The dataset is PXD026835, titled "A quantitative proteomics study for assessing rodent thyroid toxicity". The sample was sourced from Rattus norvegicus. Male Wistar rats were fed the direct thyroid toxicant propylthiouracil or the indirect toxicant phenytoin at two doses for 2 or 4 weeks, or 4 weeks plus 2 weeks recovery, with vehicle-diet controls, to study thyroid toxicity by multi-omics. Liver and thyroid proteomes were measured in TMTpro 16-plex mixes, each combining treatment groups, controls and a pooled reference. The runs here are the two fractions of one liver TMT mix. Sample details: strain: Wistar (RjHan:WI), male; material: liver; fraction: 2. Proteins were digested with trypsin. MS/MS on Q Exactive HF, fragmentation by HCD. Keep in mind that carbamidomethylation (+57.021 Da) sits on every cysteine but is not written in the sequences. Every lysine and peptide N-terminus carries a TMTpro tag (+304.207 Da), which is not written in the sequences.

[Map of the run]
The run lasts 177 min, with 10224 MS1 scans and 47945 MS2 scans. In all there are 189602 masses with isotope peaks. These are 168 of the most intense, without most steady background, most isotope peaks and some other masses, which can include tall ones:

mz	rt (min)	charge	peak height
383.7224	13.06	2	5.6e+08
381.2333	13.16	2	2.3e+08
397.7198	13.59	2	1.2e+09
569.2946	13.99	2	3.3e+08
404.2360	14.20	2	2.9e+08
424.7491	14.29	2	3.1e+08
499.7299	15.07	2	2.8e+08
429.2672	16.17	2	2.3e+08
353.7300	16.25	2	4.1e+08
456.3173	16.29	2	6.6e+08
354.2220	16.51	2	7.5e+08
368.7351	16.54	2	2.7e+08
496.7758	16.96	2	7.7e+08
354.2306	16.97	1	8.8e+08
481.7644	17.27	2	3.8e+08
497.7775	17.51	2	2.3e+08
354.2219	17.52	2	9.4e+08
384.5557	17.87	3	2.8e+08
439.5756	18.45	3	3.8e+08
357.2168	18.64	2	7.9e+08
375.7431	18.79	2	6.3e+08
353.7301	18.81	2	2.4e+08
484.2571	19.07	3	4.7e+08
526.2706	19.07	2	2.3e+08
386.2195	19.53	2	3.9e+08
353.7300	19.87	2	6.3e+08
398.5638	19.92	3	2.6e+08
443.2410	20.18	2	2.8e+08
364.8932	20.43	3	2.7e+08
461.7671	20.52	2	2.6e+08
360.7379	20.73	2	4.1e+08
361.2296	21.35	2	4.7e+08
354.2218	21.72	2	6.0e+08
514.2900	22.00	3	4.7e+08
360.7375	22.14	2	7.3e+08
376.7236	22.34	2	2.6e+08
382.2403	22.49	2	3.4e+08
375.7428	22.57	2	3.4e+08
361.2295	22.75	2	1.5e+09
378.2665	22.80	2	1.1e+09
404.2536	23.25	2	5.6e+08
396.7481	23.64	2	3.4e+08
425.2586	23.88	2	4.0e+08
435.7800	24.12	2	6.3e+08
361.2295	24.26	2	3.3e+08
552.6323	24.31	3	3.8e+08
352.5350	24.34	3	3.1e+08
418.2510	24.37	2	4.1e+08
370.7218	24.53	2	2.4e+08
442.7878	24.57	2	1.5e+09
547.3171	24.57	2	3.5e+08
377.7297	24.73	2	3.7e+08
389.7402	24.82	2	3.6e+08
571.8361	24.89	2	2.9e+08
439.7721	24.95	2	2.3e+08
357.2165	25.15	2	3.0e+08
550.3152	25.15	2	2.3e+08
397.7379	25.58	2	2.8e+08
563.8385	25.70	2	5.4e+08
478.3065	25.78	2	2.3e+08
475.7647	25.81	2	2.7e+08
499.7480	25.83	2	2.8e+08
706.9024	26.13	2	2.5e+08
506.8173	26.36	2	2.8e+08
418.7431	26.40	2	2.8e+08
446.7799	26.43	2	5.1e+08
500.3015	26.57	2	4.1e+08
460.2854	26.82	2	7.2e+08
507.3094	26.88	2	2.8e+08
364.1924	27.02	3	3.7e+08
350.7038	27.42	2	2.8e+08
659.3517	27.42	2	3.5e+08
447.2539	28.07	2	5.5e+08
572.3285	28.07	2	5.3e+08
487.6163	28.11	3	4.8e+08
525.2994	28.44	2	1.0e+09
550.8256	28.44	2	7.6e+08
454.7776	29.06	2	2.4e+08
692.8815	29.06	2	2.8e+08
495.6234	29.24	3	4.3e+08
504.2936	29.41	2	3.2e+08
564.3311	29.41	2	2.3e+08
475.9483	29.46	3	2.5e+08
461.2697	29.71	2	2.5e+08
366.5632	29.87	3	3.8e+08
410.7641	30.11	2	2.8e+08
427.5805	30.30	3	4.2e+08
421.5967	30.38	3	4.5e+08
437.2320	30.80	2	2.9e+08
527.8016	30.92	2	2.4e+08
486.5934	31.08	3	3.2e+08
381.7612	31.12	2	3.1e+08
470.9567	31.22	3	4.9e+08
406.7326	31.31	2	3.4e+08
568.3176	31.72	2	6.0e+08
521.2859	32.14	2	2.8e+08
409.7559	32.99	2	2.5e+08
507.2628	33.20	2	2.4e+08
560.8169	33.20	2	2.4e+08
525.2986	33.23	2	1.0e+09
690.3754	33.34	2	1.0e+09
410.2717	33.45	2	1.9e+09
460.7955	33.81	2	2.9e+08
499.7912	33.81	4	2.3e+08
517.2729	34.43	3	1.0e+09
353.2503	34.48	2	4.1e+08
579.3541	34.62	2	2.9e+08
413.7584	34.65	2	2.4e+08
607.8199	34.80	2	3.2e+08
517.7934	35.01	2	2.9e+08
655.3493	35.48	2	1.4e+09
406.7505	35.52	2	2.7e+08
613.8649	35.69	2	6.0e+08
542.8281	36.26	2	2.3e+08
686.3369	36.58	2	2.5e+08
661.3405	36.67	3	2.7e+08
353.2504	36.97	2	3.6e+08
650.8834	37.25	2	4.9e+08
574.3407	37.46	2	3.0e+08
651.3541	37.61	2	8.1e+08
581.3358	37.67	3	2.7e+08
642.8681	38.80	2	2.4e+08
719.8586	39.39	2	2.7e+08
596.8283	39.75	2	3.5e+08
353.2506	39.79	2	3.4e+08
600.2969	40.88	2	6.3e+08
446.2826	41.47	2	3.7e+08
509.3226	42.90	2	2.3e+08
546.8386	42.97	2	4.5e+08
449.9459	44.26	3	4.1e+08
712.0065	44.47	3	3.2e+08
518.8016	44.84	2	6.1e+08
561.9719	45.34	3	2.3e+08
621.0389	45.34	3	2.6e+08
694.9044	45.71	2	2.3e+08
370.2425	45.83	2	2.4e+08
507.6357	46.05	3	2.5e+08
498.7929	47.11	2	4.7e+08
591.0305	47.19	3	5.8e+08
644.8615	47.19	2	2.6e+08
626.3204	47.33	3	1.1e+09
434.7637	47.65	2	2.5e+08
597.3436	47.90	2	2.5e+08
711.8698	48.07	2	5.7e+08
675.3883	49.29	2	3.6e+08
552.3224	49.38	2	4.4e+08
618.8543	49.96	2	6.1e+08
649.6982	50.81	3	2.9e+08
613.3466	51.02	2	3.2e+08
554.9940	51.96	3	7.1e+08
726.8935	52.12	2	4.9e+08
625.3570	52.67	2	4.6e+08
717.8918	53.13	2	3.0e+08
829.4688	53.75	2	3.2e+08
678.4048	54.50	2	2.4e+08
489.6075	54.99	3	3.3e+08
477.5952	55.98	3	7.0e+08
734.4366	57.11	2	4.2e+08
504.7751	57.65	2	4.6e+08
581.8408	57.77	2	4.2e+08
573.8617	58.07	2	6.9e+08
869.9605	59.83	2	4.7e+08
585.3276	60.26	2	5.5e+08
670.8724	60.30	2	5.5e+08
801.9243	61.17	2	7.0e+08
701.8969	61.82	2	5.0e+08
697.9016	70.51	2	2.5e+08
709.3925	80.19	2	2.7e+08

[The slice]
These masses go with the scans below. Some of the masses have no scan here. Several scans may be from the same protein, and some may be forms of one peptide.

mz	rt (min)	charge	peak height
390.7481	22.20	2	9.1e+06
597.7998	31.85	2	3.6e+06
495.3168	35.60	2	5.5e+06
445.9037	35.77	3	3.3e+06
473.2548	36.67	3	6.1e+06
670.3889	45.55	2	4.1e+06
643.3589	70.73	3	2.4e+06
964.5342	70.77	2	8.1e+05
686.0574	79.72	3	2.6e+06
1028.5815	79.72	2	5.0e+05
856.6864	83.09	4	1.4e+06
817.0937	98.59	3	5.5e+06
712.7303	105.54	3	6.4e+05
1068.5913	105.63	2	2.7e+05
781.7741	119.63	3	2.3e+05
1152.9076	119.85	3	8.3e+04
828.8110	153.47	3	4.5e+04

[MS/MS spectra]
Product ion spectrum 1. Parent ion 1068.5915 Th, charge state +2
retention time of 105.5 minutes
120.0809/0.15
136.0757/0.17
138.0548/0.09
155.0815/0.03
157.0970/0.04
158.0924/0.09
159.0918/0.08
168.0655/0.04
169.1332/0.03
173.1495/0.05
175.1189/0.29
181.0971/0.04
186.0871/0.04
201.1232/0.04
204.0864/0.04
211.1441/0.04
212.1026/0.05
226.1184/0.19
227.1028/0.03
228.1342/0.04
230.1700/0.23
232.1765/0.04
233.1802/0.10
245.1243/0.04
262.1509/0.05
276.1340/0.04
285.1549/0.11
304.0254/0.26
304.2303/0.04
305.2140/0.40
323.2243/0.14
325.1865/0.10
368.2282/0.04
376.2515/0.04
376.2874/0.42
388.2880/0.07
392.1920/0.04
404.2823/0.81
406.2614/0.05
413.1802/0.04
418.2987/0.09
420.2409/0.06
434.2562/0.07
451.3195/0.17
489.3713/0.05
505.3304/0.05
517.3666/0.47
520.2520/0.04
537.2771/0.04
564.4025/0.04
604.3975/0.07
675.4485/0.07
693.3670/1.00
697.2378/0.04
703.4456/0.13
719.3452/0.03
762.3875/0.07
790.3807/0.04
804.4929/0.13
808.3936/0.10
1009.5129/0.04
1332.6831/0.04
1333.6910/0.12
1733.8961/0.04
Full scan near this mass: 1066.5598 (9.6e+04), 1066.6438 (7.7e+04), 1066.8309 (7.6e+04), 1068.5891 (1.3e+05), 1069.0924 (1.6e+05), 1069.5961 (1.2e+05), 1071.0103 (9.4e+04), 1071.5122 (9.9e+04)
Fragment matches: 175.1189 (y1+ +R), 262.1509 (y2+ +S), 537.2771 (y4+ +QF), 693.3670 (y6+ +GV), 808.3936 (y7+ +N(deam)), 1332.6831 (y12+), 404.2823 (b1+ +V), 517.3666 (b2+ +L), 703.4456 (b3+ +W), 804.4929 (b4+ +T), 158.0924 (y1-NH3+), 245.1243 (y2-NH3+), 392.1920 (y3-NH3+), 520.2520 (y4-NH3+), 790.3807 (y7-H2O+), 376.2874 (a1+), 489.3713 (a2+), 675.4485 (a3+), 157.0970 (internal GV), 201.1232 (internal LS), 226.1184 (internal PQ), 228.1342 (internal QV), 276.1340 (internal QF), 285.1549 (internal GVQ), 325.1865 (internal PQV), 120.0809 (imm F), 159.0918 (imm W), 305.2140 (tag ion)
Proposed sequence: VLWTPQVLSN(deam)GVQFSR (very high)
From: Galactose mutarotase (Galm, Q66HG4)

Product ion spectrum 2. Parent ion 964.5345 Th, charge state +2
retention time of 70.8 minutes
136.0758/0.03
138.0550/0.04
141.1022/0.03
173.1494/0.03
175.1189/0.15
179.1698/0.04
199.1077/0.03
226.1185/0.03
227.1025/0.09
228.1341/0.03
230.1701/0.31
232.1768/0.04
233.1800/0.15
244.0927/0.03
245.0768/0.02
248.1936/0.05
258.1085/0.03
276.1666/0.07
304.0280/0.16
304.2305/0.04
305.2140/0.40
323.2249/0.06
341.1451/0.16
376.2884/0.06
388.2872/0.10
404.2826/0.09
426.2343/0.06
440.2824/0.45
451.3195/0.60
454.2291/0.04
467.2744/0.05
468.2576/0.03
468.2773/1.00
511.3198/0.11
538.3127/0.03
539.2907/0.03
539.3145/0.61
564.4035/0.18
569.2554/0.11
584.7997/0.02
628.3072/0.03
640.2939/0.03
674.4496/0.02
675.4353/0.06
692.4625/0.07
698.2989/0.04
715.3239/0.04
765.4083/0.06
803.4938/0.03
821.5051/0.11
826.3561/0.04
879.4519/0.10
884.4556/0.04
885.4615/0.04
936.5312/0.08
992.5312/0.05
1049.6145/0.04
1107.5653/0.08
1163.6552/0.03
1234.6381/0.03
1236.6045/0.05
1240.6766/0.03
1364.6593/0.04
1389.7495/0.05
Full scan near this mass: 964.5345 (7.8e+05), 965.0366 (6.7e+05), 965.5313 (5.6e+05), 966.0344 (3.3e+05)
Fragment matches: 451.3195 (y1+ +K), 564.4035 (y2+ +I), 692.4625 (y3+ +Q), 821.5051 (y4+ +E), 936.5312 (y5+ +D), 1049.6145 (y6+ +L), 1163.6552 (y7+ +N), 1389.7495 (y9+ +PE), 468.2773 (b1+ +Y), 539.3145 (b2+ +A), 765.4083 (b4+ +PE), 879.4519 (b5+ +N), 992.5312 (b6+ +L), 1107.5653 (b7+ +D), 1236.6045 (b8+ +E), 1364.6593 (b9+ +Q), 674.4496 (y3-H2O+), 675.4353 (y3-NH3+), 803.4938 (y4-H2O+), 440.2824 (a1+), 511.3198 (a2+), 199.1077 (internal PE-CO), 227.1025 (internal PE), 228.1341 (internal NL), 244.0927 (internal EN), 245.0768 (internal DE), 258.1085 (internal EQ), 341.1451 (internal PEN), 454.2291 (internal PENL), 569.2554 (internal PENLD), 698.2989 (internal PENLDE), 136.0758 (imm Y), 305.2140 (tag ion)
Proposed sequence: YAPENLDEQIK (very high)
From: Complex I assembly factor ACAD9, mitochondrial (Acad9, B1WC61)

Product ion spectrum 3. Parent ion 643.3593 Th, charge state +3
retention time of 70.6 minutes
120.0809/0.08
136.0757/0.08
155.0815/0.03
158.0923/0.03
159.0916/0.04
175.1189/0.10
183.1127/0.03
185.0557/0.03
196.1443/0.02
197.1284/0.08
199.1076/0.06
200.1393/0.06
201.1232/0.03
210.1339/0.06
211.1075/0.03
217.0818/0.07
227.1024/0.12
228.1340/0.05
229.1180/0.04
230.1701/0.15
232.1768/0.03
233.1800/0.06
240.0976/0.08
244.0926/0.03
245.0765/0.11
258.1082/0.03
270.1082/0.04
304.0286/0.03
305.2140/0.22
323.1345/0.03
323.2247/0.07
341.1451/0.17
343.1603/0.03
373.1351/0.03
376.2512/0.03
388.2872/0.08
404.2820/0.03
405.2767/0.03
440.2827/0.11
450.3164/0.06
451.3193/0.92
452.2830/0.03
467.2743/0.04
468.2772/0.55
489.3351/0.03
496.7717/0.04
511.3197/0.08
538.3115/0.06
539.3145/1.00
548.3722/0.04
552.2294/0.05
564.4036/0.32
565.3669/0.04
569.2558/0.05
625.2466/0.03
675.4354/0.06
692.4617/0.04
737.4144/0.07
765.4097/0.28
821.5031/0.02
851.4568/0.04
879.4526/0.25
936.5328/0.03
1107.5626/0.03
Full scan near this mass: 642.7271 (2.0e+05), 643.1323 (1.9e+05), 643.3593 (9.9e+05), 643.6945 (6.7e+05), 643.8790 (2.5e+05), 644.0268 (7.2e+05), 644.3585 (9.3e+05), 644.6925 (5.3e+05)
Same neutral mass as scan 2, in a different charge state and at about the same time. Shared peaks include scan 2's b4+, b5+, b7+, y1+, y2+, y3+, y4+ and y5+.
Fragment matches: 451.3193 (y1+ +K), 564.4036 (y2+ +I), 692.4617 (y3+ +Q), 821.5031 (y4+ +E), 936.5328 (y5+ +D), 468.2772 (b1+ +Y), 539.3145 (b2+ +A), 765.4097 (b4+ +PE), 879.4526 (b5+ +N), 1107.5626 (b7+ +LD), 675.4354 (y3-NH3+), 440.2827 (a1+), 511.3197 (a2+), 737.4144 (a4+), 851.4568 (a5+), 199.1076 (internal PE-CO), 200.1393 (internal NL-CO), 201.1232 (internal LD-CO), 217.0818 (internal DE-CO), 227.1024 (internal PE), 228.1340 (internal NL), 229.1180 (internal LD), 240.0976 (internal EQ-H2O), 244.0926 (internal EN), 245.0765 (internal DE), 258.1082 (internal EQ), 323.1345 (internal PEN-H2O), 341.1451 (internal PEN), 343.1603 (internal NLD), 373.1351 (internal DEQ), 569.2558 (internal PENLD), 136.0757 (imm Y), 305.2140 (tag ion)
Proposed sequence: YAPENLDEQIK (very high)
From: Complex I assembly factor ACAD9, mitochondrial (Acad9, B1WC61)

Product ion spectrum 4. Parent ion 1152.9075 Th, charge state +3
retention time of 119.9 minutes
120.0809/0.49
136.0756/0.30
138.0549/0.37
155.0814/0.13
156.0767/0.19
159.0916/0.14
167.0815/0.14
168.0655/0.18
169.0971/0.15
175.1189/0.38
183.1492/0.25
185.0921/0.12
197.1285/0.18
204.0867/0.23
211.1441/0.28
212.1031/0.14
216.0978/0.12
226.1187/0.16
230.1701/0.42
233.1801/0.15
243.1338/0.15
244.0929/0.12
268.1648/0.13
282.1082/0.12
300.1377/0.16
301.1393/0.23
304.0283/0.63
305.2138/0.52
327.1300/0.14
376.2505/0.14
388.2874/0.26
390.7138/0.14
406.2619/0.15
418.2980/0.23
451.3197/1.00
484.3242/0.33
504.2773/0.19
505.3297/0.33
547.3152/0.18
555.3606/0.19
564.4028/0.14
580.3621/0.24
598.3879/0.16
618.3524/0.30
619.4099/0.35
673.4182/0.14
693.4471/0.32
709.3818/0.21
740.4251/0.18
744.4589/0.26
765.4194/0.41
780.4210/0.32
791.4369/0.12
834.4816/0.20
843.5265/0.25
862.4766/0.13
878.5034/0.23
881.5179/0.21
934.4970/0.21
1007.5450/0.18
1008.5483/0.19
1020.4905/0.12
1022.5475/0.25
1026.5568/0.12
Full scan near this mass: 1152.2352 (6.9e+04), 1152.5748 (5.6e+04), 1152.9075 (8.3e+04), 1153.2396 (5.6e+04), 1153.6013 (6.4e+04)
Fragment matches: 175.1189 (y1+ +R), 484.3242 (y4+ +PVL), 555.3606 (y5+ +A), 547.3152 (b2+ +NQ), 618.3524 (b3+ +A), 765.4194 (b4+ +F), 878.5034 (b5+ +I), 1007.5450 (b6+ +E), 120.0809 (imm F), 136.0756 (imm Y), 305.2138 (tag ion), 1008.5483 (b6+ iso1)
Proposed sequence: NQAFIEMSTEEAANTMVNYYTSVAPVLR via the M+3 peak (high)
From: Polypyrimidine tract-binding protein 1 (Ptbp1, Q00438)

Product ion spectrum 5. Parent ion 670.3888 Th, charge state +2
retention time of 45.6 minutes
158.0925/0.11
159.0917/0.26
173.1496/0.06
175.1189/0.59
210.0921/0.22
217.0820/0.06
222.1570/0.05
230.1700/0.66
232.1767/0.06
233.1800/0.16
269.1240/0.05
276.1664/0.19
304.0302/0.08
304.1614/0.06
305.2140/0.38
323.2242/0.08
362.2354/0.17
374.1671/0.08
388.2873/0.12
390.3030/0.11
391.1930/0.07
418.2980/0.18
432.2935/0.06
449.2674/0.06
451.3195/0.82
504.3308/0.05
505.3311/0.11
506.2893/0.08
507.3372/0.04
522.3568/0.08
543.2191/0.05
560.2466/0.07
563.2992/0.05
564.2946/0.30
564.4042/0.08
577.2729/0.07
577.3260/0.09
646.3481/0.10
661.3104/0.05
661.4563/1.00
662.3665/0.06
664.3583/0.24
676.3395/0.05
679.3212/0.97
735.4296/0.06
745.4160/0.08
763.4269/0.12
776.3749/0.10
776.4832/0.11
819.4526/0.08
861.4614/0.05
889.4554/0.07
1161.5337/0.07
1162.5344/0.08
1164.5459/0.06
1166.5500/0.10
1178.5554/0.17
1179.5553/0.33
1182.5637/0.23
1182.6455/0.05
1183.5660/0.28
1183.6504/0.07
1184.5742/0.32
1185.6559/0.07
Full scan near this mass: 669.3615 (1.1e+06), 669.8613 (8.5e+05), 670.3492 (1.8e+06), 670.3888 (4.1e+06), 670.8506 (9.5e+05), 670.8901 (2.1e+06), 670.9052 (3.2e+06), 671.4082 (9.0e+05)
Fragment matches: 451.3195 (y1+ +K), 564.4042 (y2+ +I), 661.4563 (y3+ +P), 776.4832 (y4+ +D), 362.2354 (b1+ +G), 449.2674 (b2+ +S), 564.2946 (b3+ +D), 679.3212 (b4+ +D), 776.3749 (b5+ +P), 889.4554 (b6+ +I), 661.3104 (b4-H2O+), 861.4614 (a6+), 305.2140 (tag ion)
Proposed sequence: GSDDPIK (very high)
From: Liver carboxylesterase B-1 (Q63010)

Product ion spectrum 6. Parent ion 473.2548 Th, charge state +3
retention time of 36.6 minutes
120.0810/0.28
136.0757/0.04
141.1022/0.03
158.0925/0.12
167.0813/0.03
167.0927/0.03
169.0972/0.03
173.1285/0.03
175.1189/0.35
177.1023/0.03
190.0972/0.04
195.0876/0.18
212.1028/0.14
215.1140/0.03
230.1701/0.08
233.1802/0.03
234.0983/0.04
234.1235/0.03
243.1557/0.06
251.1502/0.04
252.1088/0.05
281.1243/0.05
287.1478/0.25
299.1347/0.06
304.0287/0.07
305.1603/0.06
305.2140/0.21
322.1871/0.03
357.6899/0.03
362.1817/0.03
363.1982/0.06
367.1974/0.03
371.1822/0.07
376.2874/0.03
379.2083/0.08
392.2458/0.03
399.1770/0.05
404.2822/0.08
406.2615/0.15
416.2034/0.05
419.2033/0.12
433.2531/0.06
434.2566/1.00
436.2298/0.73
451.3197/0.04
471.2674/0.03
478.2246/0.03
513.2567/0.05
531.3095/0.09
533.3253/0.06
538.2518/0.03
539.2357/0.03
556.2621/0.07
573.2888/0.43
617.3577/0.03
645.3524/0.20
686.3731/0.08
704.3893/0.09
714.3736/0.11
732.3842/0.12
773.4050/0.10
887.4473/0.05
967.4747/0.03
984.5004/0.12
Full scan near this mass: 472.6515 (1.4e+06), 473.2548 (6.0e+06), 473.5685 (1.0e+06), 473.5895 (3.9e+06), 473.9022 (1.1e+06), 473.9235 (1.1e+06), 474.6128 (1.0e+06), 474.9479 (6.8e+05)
Fragment matches: 175.1189 (y1+ +R), 322.1871 (y2+ +F), 379.2083 (y3+ +G), 436.2298 (y4+ +G), 573.2888 (y5+ +H), 287.1478 (y5++), 686.3731 (y6+ +L), 773.4050 (y7+ +S), 887.4473 (y8+ +N), 984.5004 (y9+ +P), 434.2566 (b1+ +E), 531.3095 (b2+ +P), 645.3524 (b3+ +N), 732.3842 (b4+ +S), 158.0925 (y1-NH3+), 305.1603 (y2-NH3+), 362.1817 (y3-NH3+), 419.2033 (y4-NH3+), 556.2621 (y5-NH3+), 967.4747 (y9-NH3+), 714.3736 (b4-H2O+), 406.2615 (a1+), 617.3577 (a3+), 704.3893 (a4+), 167.0927 (internal HG-CO), 195.0876 (internal HG), 212.1028 (internal PN), 251.1502 (internal LH), 252.1088 (internal HGG), 281.1243 (internal PNS-H2O), 299.1347 (internal PNS), 399.1770 (internal HGGF), 120.0810 (imm F), 305.2140 (tag ion)
Proposed sequence: EPNSLHGGFR (very high)
From: Galactose mutarotase (Galm, Q66HG4)

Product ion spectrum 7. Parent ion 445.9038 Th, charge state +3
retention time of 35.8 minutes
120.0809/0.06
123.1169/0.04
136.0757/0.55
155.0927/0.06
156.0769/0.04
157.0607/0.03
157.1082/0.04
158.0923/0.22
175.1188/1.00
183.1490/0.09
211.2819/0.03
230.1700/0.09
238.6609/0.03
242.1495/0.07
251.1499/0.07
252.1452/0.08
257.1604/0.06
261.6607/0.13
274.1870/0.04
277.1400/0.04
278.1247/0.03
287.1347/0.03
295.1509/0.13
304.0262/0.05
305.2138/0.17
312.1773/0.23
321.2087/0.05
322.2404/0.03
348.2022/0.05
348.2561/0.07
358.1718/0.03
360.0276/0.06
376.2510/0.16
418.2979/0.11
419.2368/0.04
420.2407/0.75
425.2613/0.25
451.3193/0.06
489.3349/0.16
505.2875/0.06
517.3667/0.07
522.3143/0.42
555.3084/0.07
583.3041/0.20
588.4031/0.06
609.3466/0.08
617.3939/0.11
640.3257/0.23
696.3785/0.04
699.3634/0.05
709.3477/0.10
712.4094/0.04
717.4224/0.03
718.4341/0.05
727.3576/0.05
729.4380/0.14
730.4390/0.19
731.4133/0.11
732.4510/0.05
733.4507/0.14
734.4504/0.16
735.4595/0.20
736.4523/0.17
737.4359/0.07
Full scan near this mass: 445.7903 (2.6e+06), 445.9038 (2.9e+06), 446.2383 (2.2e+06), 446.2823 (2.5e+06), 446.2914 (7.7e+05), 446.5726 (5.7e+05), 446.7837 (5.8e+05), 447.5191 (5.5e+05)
Fragment matches: 175.1188 (y1+ +R), 312.1773 (y2+ +H), 425.2613 (y3+ +L), 522.3143 (y4+ +P), 261.6607 (y4++), 609.3466 (y5+ +S), 696.3785 (y6+ +S), 420.2407 (b1+ +D), 583.3041 (b2+ +Y), 640.3257 (b3+ +G), 727.3576 (b4+ +S), 157.1082 (y1-H2O+), 158.0923 (y1-NH3+), 295.1509 (y2-NH3+), 505.2875 (y4-NH3+), 709.3477 (b4-H2O+), 555.3084 (a2+), 699.3634 (a4+), 251.1499 (internal LH), 348.2022 (internal PLH), 136.0757 (imm Y), 305.2138 (tag ion)
Proposed sequence: DYGSSPLHR (very high)
From: Polypyrimidine tract-binding protein 1 (Ptbp1, Q00438)

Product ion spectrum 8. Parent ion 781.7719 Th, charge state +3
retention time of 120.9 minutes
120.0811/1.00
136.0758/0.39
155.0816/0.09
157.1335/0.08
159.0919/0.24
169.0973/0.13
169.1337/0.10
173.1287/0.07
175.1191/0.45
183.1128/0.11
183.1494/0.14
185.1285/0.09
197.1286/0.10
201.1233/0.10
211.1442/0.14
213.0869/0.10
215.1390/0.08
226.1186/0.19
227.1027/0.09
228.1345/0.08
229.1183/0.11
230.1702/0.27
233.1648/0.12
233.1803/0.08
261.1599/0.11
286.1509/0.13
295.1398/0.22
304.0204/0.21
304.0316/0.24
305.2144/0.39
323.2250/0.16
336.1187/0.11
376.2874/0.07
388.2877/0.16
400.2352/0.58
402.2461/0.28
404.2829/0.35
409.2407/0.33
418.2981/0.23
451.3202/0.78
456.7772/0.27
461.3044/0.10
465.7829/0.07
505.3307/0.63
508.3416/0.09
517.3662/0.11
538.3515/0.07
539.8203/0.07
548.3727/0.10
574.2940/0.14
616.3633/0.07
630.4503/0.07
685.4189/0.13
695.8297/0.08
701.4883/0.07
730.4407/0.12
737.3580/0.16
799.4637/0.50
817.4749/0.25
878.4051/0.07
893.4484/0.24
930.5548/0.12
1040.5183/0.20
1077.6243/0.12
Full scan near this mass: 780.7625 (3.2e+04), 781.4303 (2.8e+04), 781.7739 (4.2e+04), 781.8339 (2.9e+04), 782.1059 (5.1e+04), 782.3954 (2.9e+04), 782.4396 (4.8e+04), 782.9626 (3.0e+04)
Fragment matches: 175.1191 (y1+ +R), 402.2461 (y3+ +VQ), 574.2940 (y5+ +GD), 737.3580 (y6+ +Y), 893.4484 (y8+ +GV), 1040.5183 (y9+ +F), 404.2829 (b1+ +V), 505.3307 (b2+ +T), 730.4407 (b4+ +PQ), 817.4749 (b5+ +S), 930.5548 (b6+ +L), 1077.6243 (b7+ +F), 286.1509 (y2-NH3+), 799.4637 (b5-H2O+), 376.2874 (a1+), 173.1287 (internal SL-CO), 183.1128 (internal SL-H2O), 201.1233 (internal SL), 226.1186 (internal PQ), 228.1345 (internal VQ), 233.1648 (internal LF-CO), 261.1599 (internal LF), 336.1187 (internal YGD), 120.0811 (imm F), 136.0758 (imm Y), 305.2144 (tag ion)
Proposed sequence: VTPQSLFILFGVYGDVQR (very high)
From: Polypyrimidine tract-binding protein 1 (Ptbp1, Q00438)

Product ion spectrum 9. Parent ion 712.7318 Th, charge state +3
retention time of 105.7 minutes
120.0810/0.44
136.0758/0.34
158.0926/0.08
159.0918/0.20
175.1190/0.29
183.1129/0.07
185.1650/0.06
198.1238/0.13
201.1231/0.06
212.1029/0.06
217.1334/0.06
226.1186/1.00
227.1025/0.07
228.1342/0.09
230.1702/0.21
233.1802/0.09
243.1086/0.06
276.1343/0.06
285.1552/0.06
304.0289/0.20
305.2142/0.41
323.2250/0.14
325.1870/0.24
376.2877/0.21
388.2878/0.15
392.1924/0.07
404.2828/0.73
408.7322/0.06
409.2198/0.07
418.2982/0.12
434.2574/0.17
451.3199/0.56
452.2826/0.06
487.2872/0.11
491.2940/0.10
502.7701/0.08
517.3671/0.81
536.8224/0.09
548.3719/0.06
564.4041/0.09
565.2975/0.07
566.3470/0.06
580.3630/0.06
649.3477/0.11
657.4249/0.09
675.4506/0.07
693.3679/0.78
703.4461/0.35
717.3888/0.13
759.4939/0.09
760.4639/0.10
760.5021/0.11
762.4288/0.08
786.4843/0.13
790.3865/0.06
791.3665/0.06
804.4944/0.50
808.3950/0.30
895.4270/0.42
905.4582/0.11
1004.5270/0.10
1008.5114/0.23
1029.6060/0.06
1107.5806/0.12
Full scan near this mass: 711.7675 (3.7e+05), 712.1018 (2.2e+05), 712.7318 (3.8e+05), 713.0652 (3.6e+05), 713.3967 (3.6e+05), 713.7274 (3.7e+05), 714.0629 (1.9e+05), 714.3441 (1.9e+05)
Same neutral mass as scan 1, at another charge and at about the same time. The peaks in common include that scan's b1+, b2+, b3+, b4+, y1+, y6+ and y7+.
Fragment matches: 175.1190 (y1+ +R), 409.2198 (y3+ +FS), 693.3679 (y6+ +GVQ), 808.3950 (y7+ +N(deam)), 895.4270 (y8+ +S), 1008.5114 (y9+ +L), 1107.5806 (y10+ +V), 404.2828 (b1+ +V), 517.3671 (b2+ +L), 703.4461 (b3+ +W), 804.4944 (b4+ +T), 1029.6060 (b6+ +PQ), 158.0926 (y1-NH3+), 392.1924 (y3-NH3+), 790.3865 (y7-H2O+), 791.3665 (y7-NH3+), 786.4843 (b4-H2O+), 376.2877 (a1+), 675.4506 (a3+), 183.1129 (internal LS-H2O), 198.1238 (internal PQ-CO), 201.1231 (internal LS), 226.1186 (internal PQ), 228.1342 (internal QV), 276.1343 (internal QF), 285.1552 (internal GVQ), 325.1870 (internal PQV), 120.0810 (imm F), 159.0918 (imm W), 305.2142 (tag ion)
Proposed sequence: VLWTPQVLSN(deam)GVQFSR (very high)
From: Galactose mutarotase (Galm, Q66HG4)

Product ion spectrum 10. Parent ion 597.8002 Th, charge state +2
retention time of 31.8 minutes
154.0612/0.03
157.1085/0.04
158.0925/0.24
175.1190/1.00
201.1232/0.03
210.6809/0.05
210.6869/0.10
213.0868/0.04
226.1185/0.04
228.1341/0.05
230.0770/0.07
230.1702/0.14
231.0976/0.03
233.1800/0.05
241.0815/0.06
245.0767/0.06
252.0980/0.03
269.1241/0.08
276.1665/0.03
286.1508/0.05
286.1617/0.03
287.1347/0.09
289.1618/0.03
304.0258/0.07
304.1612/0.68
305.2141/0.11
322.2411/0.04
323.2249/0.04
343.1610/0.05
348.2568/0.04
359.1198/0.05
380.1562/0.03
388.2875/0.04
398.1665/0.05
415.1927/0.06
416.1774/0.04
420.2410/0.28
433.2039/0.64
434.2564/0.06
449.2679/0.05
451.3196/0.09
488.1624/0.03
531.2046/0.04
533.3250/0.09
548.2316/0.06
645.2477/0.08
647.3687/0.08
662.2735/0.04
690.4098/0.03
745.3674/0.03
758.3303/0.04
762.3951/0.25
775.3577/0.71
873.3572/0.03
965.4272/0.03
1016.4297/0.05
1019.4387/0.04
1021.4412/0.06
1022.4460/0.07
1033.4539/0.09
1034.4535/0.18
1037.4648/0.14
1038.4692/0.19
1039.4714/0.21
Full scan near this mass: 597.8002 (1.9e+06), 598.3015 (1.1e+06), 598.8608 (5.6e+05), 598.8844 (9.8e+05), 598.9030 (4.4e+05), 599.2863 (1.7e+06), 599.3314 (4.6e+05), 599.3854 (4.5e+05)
Fragment matches: 175.1190 (y1+ +R), 304.1612 (y2+ +E), 433.2039 (y3+ +E), 548.2316 (y4+ +D), 662.2735 (y5+ +N), 775.3577 (y6+ +L), 420.2410 (b1+ +D), 533.3250 (b2+ +L), 647.3687 (b3+ +N), 762.3951 (b4+ +D), 157.1085 (y1-H2O+), 158.0925 (y1-NH3+), 286.1508 (y2-H2O+), 287.1347 (y2-NH3+), 415.1927 (y3-H2O+), 416.1774 (y3-NH3+), 531.2046 (y4-NH3+), 645.2477 (y5-NH3+), 758.3303 (y6-NH3+), 745.3674 (b4-NH3+), 228.1341 (internal LN), 230.0770 (internal ND), 245.0767 (internal DE), 343.1610 (internal LND), 359.1198 (internal NDE), 488.1624 (internal NDEE), 305.2141 (tag ion)
Proposed sequence: DLNDEER (very high)
From: Ubiquitin conjugation factor E4 A (Ube4a, Q6P7A2)

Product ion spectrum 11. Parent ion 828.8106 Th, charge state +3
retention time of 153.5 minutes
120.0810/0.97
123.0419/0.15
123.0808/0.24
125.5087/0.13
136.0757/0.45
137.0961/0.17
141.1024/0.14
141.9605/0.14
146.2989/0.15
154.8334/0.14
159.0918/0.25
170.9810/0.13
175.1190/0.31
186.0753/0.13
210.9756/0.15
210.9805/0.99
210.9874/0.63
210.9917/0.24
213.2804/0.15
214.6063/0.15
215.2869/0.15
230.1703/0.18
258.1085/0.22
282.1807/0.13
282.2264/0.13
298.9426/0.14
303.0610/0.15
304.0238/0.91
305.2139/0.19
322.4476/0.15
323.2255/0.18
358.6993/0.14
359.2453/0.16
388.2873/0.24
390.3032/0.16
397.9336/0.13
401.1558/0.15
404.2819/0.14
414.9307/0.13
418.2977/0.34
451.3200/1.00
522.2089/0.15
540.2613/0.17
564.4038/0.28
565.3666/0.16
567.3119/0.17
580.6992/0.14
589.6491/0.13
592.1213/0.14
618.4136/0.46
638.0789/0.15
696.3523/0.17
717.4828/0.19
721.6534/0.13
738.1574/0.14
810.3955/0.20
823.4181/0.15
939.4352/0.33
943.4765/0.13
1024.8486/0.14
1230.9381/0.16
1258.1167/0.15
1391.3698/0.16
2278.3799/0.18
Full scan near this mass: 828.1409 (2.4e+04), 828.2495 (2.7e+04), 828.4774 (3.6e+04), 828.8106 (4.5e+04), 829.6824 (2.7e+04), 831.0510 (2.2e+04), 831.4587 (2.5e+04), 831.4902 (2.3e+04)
Fragment matches: none
Proposed sequence: unassigned

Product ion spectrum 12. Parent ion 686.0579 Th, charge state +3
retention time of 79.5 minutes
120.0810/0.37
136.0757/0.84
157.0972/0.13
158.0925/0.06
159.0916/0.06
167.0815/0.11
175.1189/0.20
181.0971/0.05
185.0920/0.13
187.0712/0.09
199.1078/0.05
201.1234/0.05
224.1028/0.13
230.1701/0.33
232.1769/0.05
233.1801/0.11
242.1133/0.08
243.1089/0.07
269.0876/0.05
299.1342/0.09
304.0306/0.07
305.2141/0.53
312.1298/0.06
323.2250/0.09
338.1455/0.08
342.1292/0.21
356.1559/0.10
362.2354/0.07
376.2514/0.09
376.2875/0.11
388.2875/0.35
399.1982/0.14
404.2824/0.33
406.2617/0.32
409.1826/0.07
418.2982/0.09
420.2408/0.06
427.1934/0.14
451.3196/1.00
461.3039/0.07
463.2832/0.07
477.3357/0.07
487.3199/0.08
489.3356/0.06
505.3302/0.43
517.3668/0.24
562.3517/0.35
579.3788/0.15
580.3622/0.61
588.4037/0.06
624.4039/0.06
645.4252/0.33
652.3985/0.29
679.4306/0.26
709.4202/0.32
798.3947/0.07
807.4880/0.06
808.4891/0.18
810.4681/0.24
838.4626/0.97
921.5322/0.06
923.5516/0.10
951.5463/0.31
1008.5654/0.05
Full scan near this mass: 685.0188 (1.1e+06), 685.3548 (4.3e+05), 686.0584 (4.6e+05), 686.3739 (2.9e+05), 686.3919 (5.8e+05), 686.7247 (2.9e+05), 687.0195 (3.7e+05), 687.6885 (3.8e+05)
Fragment matches: 451.3196 (y1+ +K), 580.3622 (y2+ +E), 679.4306 (y3+ +V), 807.4880 (y5+ +GA), 921.5322 (y7+ +GG), 1008.5654 (y8+ +S), 406.2617 (b1+ +T), 505.3302 (b2+ +V), 652.3985 (b3+ +F), 709.4202 (b4+ +G), 838.4626 (b5+ +E), 951.5463 (b6+ +L), 562.3517 (y2-H2O+), 487.3199 (b2-H2O+), 477.3357 (a2+), 624.4039 (a3+), 810.4681 (a5+), 923.5516 (a6+), 157.0972 (internal PS-CO), 167.0815 (internal PS-H2O), 185.0920 (internal PS), 187.0712 (internal GE), 224.1028 (internal PSG-H2O), 242.1133 (internal PSG), 243.1089 (internal GGGA), 299.1342 (internal PSGG), 356.1559 (internal PSGGG), 427.1934 (internal PSGGGA), 120.0810 (imm F), 305.2141 (tag ion)
Proposed sequence: TVFGELPSGGGAVEK (very high)
From: Galactose mutarotase (Galm, Q66HG4)

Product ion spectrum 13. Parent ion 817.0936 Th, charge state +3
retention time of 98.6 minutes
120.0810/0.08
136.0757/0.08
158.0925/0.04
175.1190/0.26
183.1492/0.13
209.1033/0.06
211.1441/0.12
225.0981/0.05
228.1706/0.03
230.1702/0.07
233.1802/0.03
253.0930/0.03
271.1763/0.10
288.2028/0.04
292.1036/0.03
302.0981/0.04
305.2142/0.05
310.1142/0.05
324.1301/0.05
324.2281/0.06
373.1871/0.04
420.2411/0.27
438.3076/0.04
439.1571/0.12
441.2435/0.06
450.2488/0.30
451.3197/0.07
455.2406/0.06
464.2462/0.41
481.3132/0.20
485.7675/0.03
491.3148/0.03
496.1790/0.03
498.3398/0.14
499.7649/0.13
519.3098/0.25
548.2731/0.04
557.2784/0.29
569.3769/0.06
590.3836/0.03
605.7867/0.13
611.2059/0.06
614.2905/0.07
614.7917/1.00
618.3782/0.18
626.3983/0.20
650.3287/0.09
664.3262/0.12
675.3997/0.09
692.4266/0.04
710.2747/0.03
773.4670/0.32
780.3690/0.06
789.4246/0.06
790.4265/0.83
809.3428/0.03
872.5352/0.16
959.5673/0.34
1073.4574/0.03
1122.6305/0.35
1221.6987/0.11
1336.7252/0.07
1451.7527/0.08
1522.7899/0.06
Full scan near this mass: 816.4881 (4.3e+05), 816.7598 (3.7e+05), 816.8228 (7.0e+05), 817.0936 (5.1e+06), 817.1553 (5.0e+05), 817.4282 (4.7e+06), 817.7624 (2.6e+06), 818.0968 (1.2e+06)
Fragment matches: 175.1190 (y1+ +R), 288.2028 (y2+ +L), 498.3398 (y4+ +PI), 569.3769 (y5+ +A), 626.3983 (y6+ +G), 773.4670 (y7+ +F), 872.5352 (y8+ +V), 959.5673 (y9+ +S), 1122.6305 (y10+ +Y), 1221.6987 (y11+ +V), 1336.7252 (y12+ +D), 1451.7527 (y13+ +D), 1522.7899 (y14+ +A), 420.2411 (b1+ +D), 519.3098 (b2+ +V), 618.3782 (b3+ +V), 675.3997 (b4+ +G), 790.4265 (b5+ +D), 464.2462 (b6++ +H), 499.7649 (b7++ +A), 557.2784 (b8++ +D), 614.7917 (b9++ +D), 664.3262 (b10++ +V), 158.0925 (y1-NH3+), 271.1763 (y2-NH3+), 481.3132 (y4-NH3+), 455.2406 (b6-H2O++), 548.2731 (b8-H2O++), 605.7867 (b9-H2O++), 780.3690 (b12-H2O++), 491.3148 (a2+), 590.3836 (a3+), 183.1492 (internal PI-CO), 209.1033 (internal HA), 211.1441 (internal PI), 225.0981 (internal DH-CO), 253.0930 (internal DH), 302.0981 (internal ADD), 310.1142 (internal GDH), 324.1301 (internal DHA), 324.2281 (internal PIL), 373.1871 (internal FGAP), 439.1571 (internal DHAD), 120.0810 (imm F), 136.0757 (imm Y), 305.2142 (tag ion)
Proposed sequence: DVVGDHADDVYSVFGAPILR (very high)
From: Liver carboxylesterase B-1 (Q63010)

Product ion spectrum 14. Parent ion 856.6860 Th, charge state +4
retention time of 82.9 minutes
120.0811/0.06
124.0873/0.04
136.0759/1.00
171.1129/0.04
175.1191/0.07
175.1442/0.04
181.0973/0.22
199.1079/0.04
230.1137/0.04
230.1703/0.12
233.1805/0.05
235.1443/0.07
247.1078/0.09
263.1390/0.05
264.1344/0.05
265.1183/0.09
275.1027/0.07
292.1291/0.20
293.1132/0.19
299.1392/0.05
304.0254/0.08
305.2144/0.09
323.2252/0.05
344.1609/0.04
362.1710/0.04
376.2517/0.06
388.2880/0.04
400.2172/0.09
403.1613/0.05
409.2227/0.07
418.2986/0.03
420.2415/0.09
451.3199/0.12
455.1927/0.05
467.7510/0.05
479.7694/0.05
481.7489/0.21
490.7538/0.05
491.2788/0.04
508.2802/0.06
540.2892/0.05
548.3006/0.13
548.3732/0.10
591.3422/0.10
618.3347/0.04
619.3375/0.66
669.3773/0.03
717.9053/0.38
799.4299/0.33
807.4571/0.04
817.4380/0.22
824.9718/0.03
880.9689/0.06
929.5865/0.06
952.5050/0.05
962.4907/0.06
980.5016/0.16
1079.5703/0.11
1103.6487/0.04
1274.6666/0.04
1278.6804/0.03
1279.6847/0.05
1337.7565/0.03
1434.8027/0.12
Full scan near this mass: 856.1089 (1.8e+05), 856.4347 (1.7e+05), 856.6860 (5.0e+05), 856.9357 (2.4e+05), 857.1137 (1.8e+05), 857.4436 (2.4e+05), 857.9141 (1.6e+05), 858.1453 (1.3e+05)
Fragment matches: 451.3199 (y1+ +K), 548.3732 (y2+ +P), 929.5865 (y5+ +PQR), 1103.6487 (y7+ +SS), 1337.7565 (y9+ +SF), 669.3773 (y9++), 1434.8027 (y10+ +P), 717.9053 (y10++), 799.4299 (y11++ +Y), 880.9689 (y12++ +Y), 420.2415 (b1+ +D), 491.2788 (b2+ +A), 548.3006 (b3+ +G), 619.3375 (b4+ +A), 817.4380 (b6+ +PT), 980.5016 (b7+ +Y), 1079.5703 (b8+ +V), 962.4907 (b7-H2O+), 591.3422 (a4+), 952.5050 (a7+), 171.1129 (internal PT-CO), 181.0973 (internal PT-H2O), 199.1079 (internal PT), 235.1443 (internal YV-CO), 247.1078 (internal TY-H2O), 263.1390 (internal YV), 264.1344 (internal YQ-CO), 265.1183 (internal TY), 275.1027 (internal YE-H2O), 292.1291 (internal YQ), 293.1132 (internal YE), 344.1609 (internal PTY-H2O), 362.1710 (internal PTY), 455.1927 (internal YQY), 120.0811 (imm F), 136.0759 (imm Y), 305.2144 (tag ion)
Proposed sequence: DAGAPTYVYEYQYYPSFSSPQRPK via the M+1 peak (very high)
From: Liver carboxylesterase B-1 (Q63010)

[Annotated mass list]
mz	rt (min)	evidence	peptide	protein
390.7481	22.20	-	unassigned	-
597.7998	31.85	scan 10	DLNDEER	Ube4a
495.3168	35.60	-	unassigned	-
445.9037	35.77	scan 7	DYGSSPLHR	Ptbp1
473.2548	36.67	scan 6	EPNSLHGGFR	Galm
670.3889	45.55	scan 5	GSDDPIK	Liver carboxylesterase B-1 (Q63010)
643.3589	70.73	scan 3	YAPENLDEQIK	Acad9
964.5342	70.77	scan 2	YAPENLDEQIK	Acad9
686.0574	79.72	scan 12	TVFGELPSGGGAVEK	Galm
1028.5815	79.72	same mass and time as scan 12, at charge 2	TVFGELPSGGGAVEK	Galm
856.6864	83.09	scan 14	DAGAPTYVYEYQYYPSFSSPQRPK via the M+1 peak	Liver carboxylesterase B-1 (Q63010)
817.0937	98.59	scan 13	DVVGDHADDVYSVFGAPILR	Liver carboxylesterase B-1 (Q63010)
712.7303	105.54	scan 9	VLWTPQVLSN(deam)GVQFSR	Galm
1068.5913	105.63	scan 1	VLWTPQVLSN(deam)GVQFSR	Galm
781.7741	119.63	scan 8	VTPQSLFILFGVYGDVQR	Ptbp1
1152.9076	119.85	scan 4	NQAFIEMSTEEAANTMVNYYTSVAPVLR via the M+3 peak	Ptbp1
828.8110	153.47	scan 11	unassigned	-

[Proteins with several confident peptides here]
- Scans 1, 6, 9 and 12: 3 peptides of Galactose mutarotase (Galm, Q66HG4). These scans cover residues 7-21, 102-111 and 116-131 of its 342 residues.
- Scans 4, 7 and 8: 3 peptides of Polypyrimidine tract-binding protein 1 (Ptbp1, Q00438). These scans cover residues 94-121, 374-391 and 454-462 of its 556 residues.
- Scans 5, 13 and 14: 3 peptides of Liver carboxylesterase B-1 (Q63010). These scans cover residues 404-410 and 437-480 of its 561 residues.